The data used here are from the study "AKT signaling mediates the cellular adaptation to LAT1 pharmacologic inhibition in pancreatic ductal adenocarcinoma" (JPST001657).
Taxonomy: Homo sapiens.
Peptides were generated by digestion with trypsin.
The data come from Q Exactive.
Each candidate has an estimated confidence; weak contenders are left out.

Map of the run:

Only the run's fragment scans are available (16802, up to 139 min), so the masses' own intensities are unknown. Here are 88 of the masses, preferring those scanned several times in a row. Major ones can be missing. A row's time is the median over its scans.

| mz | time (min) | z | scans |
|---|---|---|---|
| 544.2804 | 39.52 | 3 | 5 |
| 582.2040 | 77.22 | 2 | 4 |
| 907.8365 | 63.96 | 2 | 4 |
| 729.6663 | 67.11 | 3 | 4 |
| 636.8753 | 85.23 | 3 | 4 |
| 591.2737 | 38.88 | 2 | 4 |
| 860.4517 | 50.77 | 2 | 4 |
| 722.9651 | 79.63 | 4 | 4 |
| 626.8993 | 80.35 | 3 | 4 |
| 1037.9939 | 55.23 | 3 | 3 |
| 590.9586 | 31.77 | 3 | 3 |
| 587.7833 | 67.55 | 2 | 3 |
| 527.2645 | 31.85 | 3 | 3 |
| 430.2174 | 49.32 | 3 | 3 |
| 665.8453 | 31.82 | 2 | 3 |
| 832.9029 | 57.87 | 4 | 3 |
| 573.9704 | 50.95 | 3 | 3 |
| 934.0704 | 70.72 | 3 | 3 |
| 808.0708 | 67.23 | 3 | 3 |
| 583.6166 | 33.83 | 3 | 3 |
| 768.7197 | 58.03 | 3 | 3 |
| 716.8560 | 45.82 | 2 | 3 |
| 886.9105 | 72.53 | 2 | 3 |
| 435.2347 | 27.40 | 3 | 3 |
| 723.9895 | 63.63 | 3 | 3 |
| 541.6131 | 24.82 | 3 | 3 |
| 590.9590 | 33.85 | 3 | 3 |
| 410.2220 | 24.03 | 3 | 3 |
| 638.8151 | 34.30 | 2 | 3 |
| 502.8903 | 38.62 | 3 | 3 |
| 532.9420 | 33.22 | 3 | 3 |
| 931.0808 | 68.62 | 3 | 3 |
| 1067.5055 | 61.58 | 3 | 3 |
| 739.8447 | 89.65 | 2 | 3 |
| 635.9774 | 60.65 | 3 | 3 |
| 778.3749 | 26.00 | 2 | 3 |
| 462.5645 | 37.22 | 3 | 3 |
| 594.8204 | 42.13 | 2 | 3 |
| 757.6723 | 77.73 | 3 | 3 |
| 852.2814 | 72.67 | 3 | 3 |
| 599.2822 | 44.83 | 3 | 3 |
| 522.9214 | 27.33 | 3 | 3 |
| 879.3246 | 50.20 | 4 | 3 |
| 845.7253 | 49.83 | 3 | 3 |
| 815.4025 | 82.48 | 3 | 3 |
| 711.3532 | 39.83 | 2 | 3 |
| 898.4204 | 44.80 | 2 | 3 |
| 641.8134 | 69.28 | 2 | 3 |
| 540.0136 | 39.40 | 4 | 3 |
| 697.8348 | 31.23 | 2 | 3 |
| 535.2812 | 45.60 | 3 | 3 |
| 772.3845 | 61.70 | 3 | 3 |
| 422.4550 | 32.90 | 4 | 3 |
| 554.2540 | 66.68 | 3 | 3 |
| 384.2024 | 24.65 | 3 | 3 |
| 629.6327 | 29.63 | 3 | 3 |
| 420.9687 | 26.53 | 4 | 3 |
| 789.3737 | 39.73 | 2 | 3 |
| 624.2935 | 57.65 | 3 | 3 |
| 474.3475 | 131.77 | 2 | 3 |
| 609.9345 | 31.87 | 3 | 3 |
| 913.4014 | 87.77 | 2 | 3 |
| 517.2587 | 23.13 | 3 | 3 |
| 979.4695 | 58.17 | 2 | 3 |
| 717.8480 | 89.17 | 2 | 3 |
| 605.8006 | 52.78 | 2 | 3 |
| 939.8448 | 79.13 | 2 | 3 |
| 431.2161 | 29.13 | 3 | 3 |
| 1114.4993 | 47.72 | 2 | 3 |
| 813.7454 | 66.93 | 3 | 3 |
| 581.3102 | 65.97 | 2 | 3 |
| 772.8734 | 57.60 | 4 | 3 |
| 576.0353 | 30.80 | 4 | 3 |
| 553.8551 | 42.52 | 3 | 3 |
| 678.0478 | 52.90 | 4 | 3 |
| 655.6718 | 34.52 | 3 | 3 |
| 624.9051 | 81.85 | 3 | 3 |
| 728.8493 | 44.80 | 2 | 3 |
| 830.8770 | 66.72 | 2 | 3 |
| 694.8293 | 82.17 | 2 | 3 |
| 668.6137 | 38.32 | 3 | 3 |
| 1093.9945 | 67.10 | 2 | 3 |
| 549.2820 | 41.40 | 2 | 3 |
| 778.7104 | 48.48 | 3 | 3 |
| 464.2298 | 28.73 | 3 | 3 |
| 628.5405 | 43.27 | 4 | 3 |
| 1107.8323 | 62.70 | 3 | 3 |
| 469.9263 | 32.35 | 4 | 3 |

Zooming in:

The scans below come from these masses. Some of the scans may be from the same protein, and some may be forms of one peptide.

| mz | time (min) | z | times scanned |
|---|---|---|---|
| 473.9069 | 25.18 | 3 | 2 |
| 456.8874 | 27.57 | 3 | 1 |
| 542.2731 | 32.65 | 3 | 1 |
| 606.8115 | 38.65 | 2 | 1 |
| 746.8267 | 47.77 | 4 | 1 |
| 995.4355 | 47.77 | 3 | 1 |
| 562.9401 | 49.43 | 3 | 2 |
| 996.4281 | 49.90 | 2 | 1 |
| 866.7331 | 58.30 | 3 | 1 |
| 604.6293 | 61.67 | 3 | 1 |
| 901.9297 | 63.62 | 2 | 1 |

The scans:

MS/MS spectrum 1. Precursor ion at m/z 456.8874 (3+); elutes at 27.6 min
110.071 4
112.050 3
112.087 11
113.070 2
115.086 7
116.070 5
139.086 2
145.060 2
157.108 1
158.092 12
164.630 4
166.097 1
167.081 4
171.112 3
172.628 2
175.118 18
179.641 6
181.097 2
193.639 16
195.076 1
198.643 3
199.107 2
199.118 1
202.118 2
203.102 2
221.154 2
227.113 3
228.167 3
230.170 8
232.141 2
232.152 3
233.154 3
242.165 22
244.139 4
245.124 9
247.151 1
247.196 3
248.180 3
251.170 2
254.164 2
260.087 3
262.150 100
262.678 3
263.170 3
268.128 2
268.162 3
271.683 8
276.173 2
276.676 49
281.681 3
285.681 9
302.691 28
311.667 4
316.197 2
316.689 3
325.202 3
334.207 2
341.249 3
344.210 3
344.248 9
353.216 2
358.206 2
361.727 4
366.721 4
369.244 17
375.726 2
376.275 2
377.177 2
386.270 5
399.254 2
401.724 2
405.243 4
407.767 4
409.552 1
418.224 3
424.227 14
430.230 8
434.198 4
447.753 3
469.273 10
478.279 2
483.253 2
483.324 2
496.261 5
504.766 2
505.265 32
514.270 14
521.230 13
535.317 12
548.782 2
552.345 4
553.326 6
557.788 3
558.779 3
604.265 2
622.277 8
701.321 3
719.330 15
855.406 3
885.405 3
Peak labels: 112.087 [R-NH3 immonium]; 145.060 [int SG]; 157.108 [y1-H2O]; 158.092 [y1-NH3]; 171.112 [int PT-CO]; 175.118 [y1]; 181.097 [int PT-H2O]; 193.639 [b1++]; 199.107 [int PT]; 230.170 [intact tag]; 242.165 [b2++]; 244.139 [y2-H2O]; 245.124 [y2-NH3]; 260.087 [int SGD]; 262.150 [y2]; 276.676 [b3-H3PO4++]; 325.202 [b4-H3PO4++]; 375.726 [b5-H3PO4++]; 377.177 [y3]; 386.270 [b1]; 424.227 [prec-H3PO4+++]; 434.198 [y4]; 447.753 [b7-H3PO4++]; 483.324 [b2]; 505.265 [b8-H3PO4++]; 521.230 [y5]; 548.782 [b9-H3PO4++]; 552.345 [b3-H3PO4]; 604.265 [y6-H2O]; 622.277 [y6]; 701.321 [y7-H2O]; 719.330 [y7]; 885.405 [y9-H3PO4]
Peptide call: (tmt)-RPS(ph)PTSGDSR (almost certain, 99%)
From: RNA exonuclease 1 homolog (REXO1, Q8N1G1)

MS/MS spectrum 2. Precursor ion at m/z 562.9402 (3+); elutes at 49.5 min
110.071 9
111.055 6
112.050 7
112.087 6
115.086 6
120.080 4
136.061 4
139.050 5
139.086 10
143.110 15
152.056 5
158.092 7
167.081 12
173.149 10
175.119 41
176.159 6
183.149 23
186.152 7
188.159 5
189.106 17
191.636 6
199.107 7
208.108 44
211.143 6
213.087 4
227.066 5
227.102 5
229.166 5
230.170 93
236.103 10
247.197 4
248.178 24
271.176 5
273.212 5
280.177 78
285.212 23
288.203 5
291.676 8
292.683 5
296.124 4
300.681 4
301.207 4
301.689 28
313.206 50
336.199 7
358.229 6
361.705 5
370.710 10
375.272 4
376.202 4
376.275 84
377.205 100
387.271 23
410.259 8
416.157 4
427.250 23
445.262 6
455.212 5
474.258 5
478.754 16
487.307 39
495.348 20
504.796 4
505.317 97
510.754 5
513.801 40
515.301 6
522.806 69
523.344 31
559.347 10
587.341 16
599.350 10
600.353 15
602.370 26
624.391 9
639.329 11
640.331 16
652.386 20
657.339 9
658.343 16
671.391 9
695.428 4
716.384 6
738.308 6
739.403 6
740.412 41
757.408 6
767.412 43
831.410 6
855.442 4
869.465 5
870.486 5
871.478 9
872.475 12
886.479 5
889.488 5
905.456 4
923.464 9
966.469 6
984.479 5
Peak labels: 230.170 [intact tag]; 292.683 [y3-H2O++]; 301.689 [y3++]; 336.199 [y4-H3PO4++]; 376.275 [y1]; 377.205 [b1]; 410.259 [b2-CH4SO]; 455.212 [int PIED]; 474.258 [b2]; 487.307 [y2-H2O]; 505.317 [y2]; 523.344 [b3-CH4SO]; 559.347 [a3]; 587.341 [b3]; 602.370 [y3]; 652.386 [b4-CH4SO]; 671.391 [y4-H3PO4]; 716.384 [b4]; 767.412 [b5-CH4SO]; 831.410 [b5]
Peptide call: (tmt)-M(ox)PIEDSS(ph)PEK(tmt) (highly likely, 90%) or (tmt)-M(ox)PIEDS(ph)SPEK(tmt) (less likely, 5%)
The site of the modification is ambiguous.
From: Nuclear receptor corepressor 1 (NCOR1, O75376)

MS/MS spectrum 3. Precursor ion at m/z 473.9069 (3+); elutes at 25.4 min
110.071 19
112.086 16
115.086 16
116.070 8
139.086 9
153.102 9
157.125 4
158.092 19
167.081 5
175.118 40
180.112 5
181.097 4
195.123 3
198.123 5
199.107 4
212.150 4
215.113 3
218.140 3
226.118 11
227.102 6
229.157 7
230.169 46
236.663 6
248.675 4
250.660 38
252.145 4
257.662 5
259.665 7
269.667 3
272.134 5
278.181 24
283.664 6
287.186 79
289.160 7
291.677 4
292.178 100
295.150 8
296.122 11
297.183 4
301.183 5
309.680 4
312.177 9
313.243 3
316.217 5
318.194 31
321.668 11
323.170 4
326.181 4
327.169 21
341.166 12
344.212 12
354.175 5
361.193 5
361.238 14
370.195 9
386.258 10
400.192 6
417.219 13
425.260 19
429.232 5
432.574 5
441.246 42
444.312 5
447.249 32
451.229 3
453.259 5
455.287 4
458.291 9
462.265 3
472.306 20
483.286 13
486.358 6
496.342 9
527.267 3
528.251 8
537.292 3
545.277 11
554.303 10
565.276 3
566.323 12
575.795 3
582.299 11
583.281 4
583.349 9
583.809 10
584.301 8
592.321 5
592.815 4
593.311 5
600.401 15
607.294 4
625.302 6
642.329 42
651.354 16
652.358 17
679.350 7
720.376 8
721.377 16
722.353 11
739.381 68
Peak labels: 112.086 [R-NH3 immonium]; 158.092 [y1-NH3]; 175.118 [y1]; 215.113 [y2-NH3]; 230.169 [intact tag]; 250.660 [b3++]; 272.134 [y3-NH3]; 289.160 [y3]; 292.178 [b4-H3PO4++]; 316.217 [a2]; 321.668 [y6++]; 323.170 [int PPQ]; 341.166 [b4++]; 344.212 [b2]; 354.175 [int PQQ]; 370.195 [y7++]; 400.192 [y4-NH3]; 417.219 [y4]; 441.246 [prec-H3PO4+++]; 451.229 [int PPQQ]; 453.259 [b7-H3PO4++]; 483.286 [b3-NH3]; 528.251 [y5-NH3]; 545.277 [y5]; 583.349 [b4-H3PO4]; 625.302 [y6-NH3]; 642.329 [y6]; 722.353 [y7-NH3]; 739.381 [y7]
Peptide call: (tmt)-GGRT(ph)PPQQGGR (almost certain, 99%)
From: Coiled-coil domain-containing protein 9 (CCDC9, Q9Y3X0)

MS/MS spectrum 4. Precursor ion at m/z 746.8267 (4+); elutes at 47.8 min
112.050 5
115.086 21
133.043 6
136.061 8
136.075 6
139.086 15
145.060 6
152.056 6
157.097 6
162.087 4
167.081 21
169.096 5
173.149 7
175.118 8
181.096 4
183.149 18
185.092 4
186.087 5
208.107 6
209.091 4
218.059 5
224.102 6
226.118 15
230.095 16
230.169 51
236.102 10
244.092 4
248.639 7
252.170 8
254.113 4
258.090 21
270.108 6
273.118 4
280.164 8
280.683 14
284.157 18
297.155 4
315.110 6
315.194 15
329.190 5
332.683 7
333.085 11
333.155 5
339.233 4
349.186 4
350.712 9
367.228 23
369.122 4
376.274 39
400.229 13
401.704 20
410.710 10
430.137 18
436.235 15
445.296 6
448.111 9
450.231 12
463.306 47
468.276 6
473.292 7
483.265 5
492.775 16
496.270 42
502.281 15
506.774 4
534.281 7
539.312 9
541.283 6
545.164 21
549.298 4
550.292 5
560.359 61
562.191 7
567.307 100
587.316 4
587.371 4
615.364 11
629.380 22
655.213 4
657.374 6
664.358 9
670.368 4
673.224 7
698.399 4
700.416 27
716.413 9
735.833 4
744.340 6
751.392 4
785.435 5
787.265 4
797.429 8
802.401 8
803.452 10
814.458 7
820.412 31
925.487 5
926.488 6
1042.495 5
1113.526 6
Peak labels: 133.043 [C(cam) immonium]; 145.060 [int SG]; 157.097 [int PS-CO]; 167.081 [int PS-H2O]; 169.096 [int AP]; 185.092 [int PS]; 186.087 [int GQ]; 218.059 [int C(cam)G]; 226.118 [int QP]; 230.095 [int PC(cam)-CO]; 230.169 [intact tag]; 244.092 [int DQ]; 248.639 [b2++]; 258.090 [int PC(cam)]; 273.118 [int SGQ]; 280.683 [y3++]; 284.157 [b3++]; 315.110 [int PC(cam)G]; 315.194 [y4-H3PO4++]; 332.683 [b4++]; 333.085 [int C(cam)GD]; 339.233 [a1]; 350.712 [y5-H3PO4++]; 367.228 [b1]; 376.274 [y1]; 410.710 [b6-H3PO4++]; 430.137 [int PC(cam)GD]; 445.296 [y2-H2O]; 448.111 [int C(cam)GDD]; 463.306 [y2]; 468.276 [a2]; 496.270 [b2]; 539.312 [a3]; 545.164 [int PC(cam)GDD]; 549.298 [b3-H2O]; 560.359 [y3]; 567.307 [b3]; 629.380 [y4-H3PO4]; 664.358 [b4]; 673.224 [int PC(cam)GDDQ]; 700.416 [y5-H3PO4]; 751.392 [b5]; 814.458 [y6-H3PO4]; 820.412 [b6-H3PO4]
Peptide call: (tmt)-HEAPSS(ph)PISGQPC(cam)GDDQNAS(ph)PSK(tmt) (highly likely, 95%)
From: Nuclear receptor corepressor 1 (NCOR1, O75376)

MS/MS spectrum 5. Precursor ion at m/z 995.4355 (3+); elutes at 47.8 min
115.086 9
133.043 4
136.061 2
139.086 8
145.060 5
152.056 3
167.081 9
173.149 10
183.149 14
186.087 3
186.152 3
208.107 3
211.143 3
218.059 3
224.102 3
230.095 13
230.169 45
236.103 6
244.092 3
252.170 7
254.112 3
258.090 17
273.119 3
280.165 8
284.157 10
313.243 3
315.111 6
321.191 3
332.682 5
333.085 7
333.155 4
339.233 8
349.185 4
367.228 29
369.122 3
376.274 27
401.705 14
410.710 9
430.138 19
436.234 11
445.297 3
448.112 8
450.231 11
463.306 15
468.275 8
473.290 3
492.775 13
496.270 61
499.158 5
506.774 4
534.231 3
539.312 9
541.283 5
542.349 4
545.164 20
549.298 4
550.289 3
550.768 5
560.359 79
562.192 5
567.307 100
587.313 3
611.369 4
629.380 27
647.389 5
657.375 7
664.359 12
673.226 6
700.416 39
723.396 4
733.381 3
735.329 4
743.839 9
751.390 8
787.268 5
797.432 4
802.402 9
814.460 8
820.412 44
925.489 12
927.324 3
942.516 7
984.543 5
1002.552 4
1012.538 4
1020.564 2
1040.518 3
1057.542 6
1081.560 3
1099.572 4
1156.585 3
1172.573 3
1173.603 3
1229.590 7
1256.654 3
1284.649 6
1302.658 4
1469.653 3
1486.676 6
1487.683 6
Same neutral mass as scan 4, in a different charge state and at about the same time. The peaks in common include scan 4's b3, b3++, b4, b4++, b5, y1, y2 and y3.
Peak labels: 133.043 [C(cam) immonium]; 145.060 [int SG]; 183.149 [int PI-CO]; 186.087 [int GQ]; 211.143 [int PI]; 218.059 [int C(cam)G]; 230.095 [int PC(cam)-CO]; 230.169 [intact tag]; 244.092 [int DQ]; 258.090 [int PC(cam)]; 273.119 [int SGQ]; 284.157 [b3++]; 315.111 [int PC(cam)G]; 332.682 [b4++]; 333.085 [int C(cam)GD]; 339.233 [a1]; 367.228 [b1]; 376.274 [y1]; 410.710 [b6-H3PO4++]; 430.138 [int PC(cam)GD]; 445.297 [y2-H2O]; 448.112 [int C(cam)GDD]; 463.306 [y2]; 468.275 [a2]; 496.270 [b2]; 539.312 [a3]; 542.349 [y3-H2O]; 545.164 [int PC(cam)GDD]; 549.298 [b3-H2O]; 560.359 [y3]; 567.307 [b3]; 629.380 [y4-H3PO4]; 664.359 [b4]; 673.226 [int PC(cam)GDDQ]; 700.416 [y5-H3PO4]; 723.396 [a5]; 733.381 [b5-H2O]; 743.839 [y12-H3PO4++]; 751.390 [b5]; 814.460 [y6-H3PO4]; 820.412 [b6-H3PO4]; 942.516 [y7-H3PO4]; 1057.542 [y8-H3PO4]; 1172.573 [y9-H3PO4]; 1229.590 [y10-H3PO4]; 1302.658 [b11-H3PO4]; 1486.676 [y12-H3PO4]; 1487.683 [y12-H3PO4 isotope]
Peptide call: (tmt)-HEAPSS(ph)PISGQPC(cam)GDDQNAS(ph)PSK(tmt) (almost certain, 98%)
From: Nuclear receptor corepressor 1 (NCOR1, O75376)

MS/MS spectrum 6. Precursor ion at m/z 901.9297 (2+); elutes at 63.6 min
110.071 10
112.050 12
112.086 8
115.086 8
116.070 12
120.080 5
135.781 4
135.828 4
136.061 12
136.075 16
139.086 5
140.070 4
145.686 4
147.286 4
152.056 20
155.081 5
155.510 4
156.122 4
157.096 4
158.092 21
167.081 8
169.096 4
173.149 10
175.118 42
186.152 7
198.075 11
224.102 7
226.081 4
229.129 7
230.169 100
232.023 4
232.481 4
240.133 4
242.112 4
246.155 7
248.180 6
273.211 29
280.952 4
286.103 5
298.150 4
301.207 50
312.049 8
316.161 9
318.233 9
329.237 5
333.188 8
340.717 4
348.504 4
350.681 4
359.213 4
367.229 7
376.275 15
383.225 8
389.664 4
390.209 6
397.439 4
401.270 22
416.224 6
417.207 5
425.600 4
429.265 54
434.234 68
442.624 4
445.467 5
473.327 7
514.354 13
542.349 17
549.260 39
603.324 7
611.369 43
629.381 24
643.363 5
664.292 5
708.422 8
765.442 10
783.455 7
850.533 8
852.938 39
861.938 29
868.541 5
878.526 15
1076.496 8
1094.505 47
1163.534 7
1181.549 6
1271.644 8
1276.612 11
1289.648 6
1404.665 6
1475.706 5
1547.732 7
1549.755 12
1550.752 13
Peak labels: 112.086 [R-NH3 immonium]; 136.075 [Y immonium]; 155.081 [int PG]; 158.092 [y1-NH3]; 175.118 [y1]; 229.129 [y2-NH3]; 230.169 [intact tag]; 246.155 [y2]; 273.211 [a1]; 301.207 [b1]; 316.161 [y3-NH3]; 333.188 [y3]; 401.270 [a2]; 416.224 [y4-H2O]; 417.207 [y4-NH3]; 429.265 [b2]; 434.234 [y4]; 514.354 [a3]; 542.349 [b3]; 549.260 [y5]; 611.369 [b4-H3PO4]; 664.292 [y6]; 708.422 [b5-H3PO4]; 765.442 [b6-H3PO4]; 852.938 [prec-H3PO4++]; 878.526 [b7-H3PO4]; 1076.496 [y10-H2O]; 1094.505 [y10]; 1163.534 [y11-H3PO4]; 1271.644 [b10-H3PO4]; 1276.612 [y12-H3PO4]; 1404.665 [y13-H3PO4]
Peptide call: (tmt)-AQLS(ph)PGIYDDTSAR (almost certain, 99%)
From: Nuclear receptor corepressor 1 (NCOR1, O75376)

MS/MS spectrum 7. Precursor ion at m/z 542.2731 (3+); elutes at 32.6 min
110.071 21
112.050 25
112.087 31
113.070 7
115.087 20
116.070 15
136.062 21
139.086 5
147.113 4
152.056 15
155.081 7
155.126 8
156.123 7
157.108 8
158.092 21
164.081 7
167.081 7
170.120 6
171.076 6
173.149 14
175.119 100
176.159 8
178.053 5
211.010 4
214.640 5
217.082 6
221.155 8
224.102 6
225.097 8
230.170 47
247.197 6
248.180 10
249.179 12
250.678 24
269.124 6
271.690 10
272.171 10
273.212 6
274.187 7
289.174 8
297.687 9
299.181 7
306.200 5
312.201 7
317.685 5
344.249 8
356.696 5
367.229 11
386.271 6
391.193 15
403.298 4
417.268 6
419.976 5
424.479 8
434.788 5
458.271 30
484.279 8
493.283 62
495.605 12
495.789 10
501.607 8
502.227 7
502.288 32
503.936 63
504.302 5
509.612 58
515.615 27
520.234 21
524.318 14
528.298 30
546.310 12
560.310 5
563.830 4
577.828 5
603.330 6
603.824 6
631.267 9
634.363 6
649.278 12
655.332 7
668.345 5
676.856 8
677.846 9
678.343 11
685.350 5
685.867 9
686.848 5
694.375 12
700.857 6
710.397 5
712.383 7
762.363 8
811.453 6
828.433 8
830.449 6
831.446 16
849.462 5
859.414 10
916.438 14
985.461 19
Peak labels: 112.087 [R-NH3 immonium]; 157.108 [y1-H2O]; 158.092 [y1-NH3]; 175.119 [y1]; 230.170 [intact tag]; 271.690 [b2++]; 306.200 [b3-H3PO4++]; 386.271 [b1]; 391.193 [y3]; 502.227 [y4-H2O]; 504.302 [b7-H3PO4++]; 509.612 [prec-H3PO4+++]; 520.234 [y4]; 631.267 [y5-H2O]; 649.278 [y5]; 676.856 [b10-H3PO4++]; 762.363 [y6]; 859.414 [y7]; 916.438 [y8]; 985.461 [y9-H3PO4]
Peptide call: (tmt)-RRS(ph)GPLEESER (almost certain, 99%)
From: Coiled-coil domain-containing protein 9 (CCDC9, Q9Y3X0)

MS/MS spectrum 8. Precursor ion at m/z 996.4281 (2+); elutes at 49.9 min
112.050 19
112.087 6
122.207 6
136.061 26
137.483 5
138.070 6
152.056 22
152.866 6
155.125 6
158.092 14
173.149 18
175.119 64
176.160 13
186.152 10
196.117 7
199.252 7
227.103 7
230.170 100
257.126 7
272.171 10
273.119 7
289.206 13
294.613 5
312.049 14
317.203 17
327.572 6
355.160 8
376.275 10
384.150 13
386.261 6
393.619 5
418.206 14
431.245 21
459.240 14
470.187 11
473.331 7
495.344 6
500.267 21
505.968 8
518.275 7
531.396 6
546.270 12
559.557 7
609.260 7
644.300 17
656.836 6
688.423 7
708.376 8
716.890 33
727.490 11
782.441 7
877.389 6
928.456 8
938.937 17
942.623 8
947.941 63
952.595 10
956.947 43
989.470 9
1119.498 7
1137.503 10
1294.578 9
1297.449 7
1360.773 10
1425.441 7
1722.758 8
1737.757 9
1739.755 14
Peak labels: 112.087 [R-NH3 immonium]; 158.092 [y1-NH3]; 175.119 [y1]; 230.170 [intact tag]; 273.119 [y2-NH3]; 289.206 [a1]; 317.203 [b1]; 355.160 [int PEQ]; 418.206 [y3]; 431.245 [b2]; 470.187 [int PEQD]; 500.267 [b3-H2O]; 518.275 [b3]; 644.300 [y5]; 1137.503 [b10-H3PO4]
Peptide call: (tmt)-SNST(ph)SSMSSGLPEQDR (less likely, 35%) or (tmt)-SNSTS(ph)SMSSGLPEQDR (less likely, 25%) or (tmt)-SNSTSS(ph)MSSGLPEQDR (less likely, 25%) or (tmt)-SNS(ph)TSSMSSGLPEQDR (less likely, 10%)
The site of the modification is ambiguous.
From: Tyrosine-protein kinase ABL2 (ABL2, P42684)

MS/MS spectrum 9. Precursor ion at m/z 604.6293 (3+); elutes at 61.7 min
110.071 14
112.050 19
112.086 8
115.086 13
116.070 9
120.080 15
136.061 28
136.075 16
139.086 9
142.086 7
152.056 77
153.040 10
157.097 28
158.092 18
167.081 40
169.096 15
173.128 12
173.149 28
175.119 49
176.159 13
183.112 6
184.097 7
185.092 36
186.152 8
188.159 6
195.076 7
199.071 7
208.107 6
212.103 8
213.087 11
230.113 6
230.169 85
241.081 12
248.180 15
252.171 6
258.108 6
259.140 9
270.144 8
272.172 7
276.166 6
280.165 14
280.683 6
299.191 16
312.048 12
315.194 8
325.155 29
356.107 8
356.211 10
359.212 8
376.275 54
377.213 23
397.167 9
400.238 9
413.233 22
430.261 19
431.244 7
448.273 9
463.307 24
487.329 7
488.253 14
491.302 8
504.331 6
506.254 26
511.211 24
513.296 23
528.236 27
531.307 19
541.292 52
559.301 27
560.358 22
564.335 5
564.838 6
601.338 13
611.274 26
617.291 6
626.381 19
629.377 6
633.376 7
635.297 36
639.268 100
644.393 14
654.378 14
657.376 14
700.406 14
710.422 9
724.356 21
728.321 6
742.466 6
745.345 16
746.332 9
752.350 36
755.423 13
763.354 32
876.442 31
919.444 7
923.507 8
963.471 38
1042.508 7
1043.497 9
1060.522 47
Peak labels: 112.086 [R-NH3 immonium]; 158.092 [y1-NH3]; 175.119 [y1]; 230.169 [intact tag]; 259.140 [y2-NH3]; 276.166 [y2]; 356.211 [b2-H3PO4]; 377.213 [y3]; 397.167 [b1]; 413.233 [b3-H3PO4]; 506.254 [y4]; 511.211 [b3]; 541.292 [b4-H3PO4]; 611.274 [a4]; 617.291 [y5-H2O]; 635.297 [y5]; 639.268 [b4]; 654.378 [b5-H3PO4]; 724.356 [a5]; 745.345 [y6-H2O]; 746.332 [y6-NH3]; 752.350 [b5]; 763.354 [y6]; 876.442 [y7]; 963.471 [y8]; 1042.508 [y9-H2O]; 1043.497 [y9-NH3]; 1060.522 [y9]
Peptide call: (tmt)-S(ph)GGQLPSLQEETTR (almost certain, 99%)
From: Protein FAM171A1 (FAM171A1, Q5VUB5)

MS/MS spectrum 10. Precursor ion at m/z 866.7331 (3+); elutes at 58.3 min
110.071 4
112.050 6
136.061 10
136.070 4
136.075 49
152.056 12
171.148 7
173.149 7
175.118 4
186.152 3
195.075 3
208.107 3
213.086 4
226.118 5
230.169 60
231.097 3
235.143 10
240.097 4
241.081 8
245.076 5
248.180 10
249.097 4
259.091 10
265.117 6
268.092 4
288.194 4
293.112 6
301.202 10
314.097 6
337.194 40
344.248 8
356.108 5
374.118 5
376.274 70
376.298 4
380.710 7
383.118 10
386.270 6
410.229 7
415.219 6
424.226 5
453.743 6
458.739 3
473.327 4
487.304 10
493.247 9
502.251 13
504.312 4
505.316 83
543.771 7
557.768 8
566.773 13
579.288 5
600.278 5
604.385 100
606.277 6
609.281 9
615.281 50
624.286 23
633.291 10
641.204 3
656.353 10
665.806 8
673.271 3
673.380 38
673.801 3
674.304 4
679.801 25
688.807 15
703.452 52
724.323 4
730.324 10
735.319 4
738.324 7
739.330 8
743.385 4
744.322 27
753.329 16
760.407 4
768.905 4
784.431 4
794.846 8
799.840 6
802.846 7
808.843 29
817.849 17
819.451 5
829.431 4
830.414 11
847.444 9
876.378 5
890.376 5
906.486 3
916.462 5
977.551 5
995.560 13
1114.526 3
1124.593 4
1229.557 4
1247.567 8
Peak labels: 136.075 [Y immonium]; 230.169 [intact tag]; 231.097 [int EE-CO]; 241.081 [int EE-H2O]; 245.076 [int ED]; 259.091 [int EE]; 265.117 [int EY-CO]; 293.112 [int EY]; 337.194 [b4++]; 356.108 [int EDE-H2O]; 374.118 [int EDE]; 376.274 [y1]; 380.710 [b5++]; 386.270 [b1]; 415.219 [b6-H2O++]; 424.226 [b6++]; 458.739 [b7-H3PO4++]; 487.304 [y2-H2O]; 502.251 [b8-H3PO4++]; 505.316 [y2]; 566.773 [b9-H3PO4++]; 604.385 [y3]; 624.286 [b10-H3PO4++]; 656.353 [b4-NH3]; 673.271 [b10++]; 673.380 [b4]; 688.807 [b11-H3PO4++]; 703.452 [y4]; 743.385 [b5-NH3]; 753.329 [b12-H3PO4++]; 760.407 [b5]; 817.849 [b13-H3PO4++]; 819.451 [a6]; 829.431 [b6-H2O]; 830.414 [b6-NH3]; 847.444 [b6]; 876.378 [y12++]; 916.462 [b7-H3PO4]; 977.551 [y6-H2O]; 995.560 [y6]; 1124.593 [y7]; 1247.567 [b10-H3PO4]
Peptide call: (tmt)-RTADSSS(ph)SEDEEEYVVEK(tmt) (more likely than not, 65%) or (tmt)-RTADSSSS(ph)EDEEEYVVEK(tmt) (less likely, 30%)
The site of the modification is ambiguous.
From: Chromobox protein homolog 5 (CBX5, P45973)

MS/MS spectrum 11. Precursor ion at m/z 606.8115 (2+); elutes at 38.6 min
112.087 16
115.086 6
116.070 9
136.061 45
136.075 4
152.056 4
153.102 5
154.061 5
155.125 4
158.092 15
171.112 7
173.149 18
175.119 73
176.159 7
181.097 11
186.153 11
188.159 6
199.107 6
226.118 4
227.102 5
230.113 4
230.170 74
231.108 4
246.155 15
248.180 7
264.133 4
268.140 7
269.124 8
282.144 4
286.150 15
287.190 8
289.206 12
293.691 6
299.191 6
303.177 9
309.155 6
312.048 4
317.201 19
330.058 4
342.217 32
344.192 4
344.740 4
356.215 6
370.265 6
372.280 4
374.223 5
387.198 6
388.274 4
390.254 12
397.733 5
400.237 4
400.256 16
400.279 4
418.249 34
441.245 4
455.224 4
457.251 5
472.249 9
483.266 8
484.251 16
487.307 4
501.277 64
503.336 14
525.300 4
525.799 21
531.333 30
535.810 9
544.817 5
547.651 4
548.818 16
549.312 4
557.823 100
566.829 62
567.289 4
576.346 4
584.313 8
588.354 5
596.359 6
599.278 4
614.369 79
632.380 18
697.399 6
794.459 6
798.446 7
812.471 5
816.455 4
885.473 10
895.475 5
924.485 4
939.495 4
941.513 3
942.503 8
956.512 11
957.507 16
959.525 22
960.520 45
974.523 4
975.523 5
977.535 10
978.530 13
Peak labels: 112.087 [R-NH3 immonium]; 158.092 [y1-NH3]; 171.112 [int PT-CO]; 175.119 [y1]; 181.097 [int PT-H2O]; 199.107 [int PT]; 230.113 [int TQ]; 230.170 [intact tag]; 286.150 [y2-NH3]; 289.206 [a1]; 303.177 [y2]; 317.201 [b1]; 387.198 [y3-NH3]; 390.254 [a2]; 400.237 [b2-H2O]; 418.249 [b2]; 483.266 [y4-H2O]; 484.251 [y4-NH3]; 501.277 [y4]; 503.336 [a3]; 531.333 [b3]; 557.823 [prec-H3PO4++]; 584.313 [y5-H3PO4]; 614.369 [b4-H3PO4]; 697.399 [y6-H3PO4]; 798.446 [y7-H3PO4]; 812.471 [b6-H3PO4]
Peptide call: (tmt)-STLT(ph)PTQR (almost certain, 99%)
From: Nuclear receptor corepressor 1 (NCOR1, O75376)

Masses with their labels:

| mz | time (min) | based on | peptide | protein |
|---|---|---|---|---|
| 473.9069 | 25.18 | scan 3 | (tmt)-GGRT(ph)PPQQGGR | CCDC9 |
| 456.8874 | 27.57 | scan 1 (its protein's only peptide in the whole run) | (tmt)-RPS(ph)PTSGDSR | REXO1 (rests on one peptide) |
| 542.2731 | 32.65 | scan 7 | (tmt)-RRS(ph)GPLEESER | CCDC9 |
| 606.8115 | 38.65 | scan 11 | (tmt)-STLT(ph)PTQR | NCOR1 |
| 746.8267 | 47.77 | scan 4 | (tmt)-HEAPSS(ph)PISGQPC(cam)GDDQNAS(ph)PSK(tmt) | NCOR1 |
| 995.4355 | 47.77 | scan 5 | (tmt)-HEAPSS(ph)PISGQPC(cam)GDDQNAS(ph)PSK(tmt) | NCOR1 |
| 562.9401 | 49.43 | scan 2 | (tmt)-M(ox)PIEDSS(ph)PEK(tmt) (site uncertain) | NCOR1 |
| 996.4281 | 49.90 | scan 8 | (tmt)-SNST(ph)SSMSSGLPEQDR (site uncertain) | ABL2 |
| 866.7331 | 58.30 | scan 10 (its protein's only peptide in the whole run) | (tmt)-RTADSSS(ph)SEDEEEYVVEK(tmt) (site uncertain) | CBX5 (rests on one peptide) |
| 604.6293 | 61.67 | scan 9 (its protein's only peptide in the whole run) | (tmt)-S(ph)GGQLPSLQEETTR | FAM171A1 (rests on one peptide) |
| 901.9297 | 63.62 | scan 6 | (tmt)-AQLS(ph)PGIYDDTSAR | NCOR1 |

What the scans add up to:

- Scans 2, 4, 5, 6 and 11: 4 peptides of Nuclear receptor corepressor 1 (NCOR1, O75376). These scans cover residues 153-175, 1190-1199, 1469-1482 and 1519-1526 of its 2440 residues.
- Scans 3 and 7: 2 peptides of Coiled-coil domain-containing protein 9 (CCDC9, Q9Y3X0). These scans cover residues 92-102 and 200-210 of its 531 residues.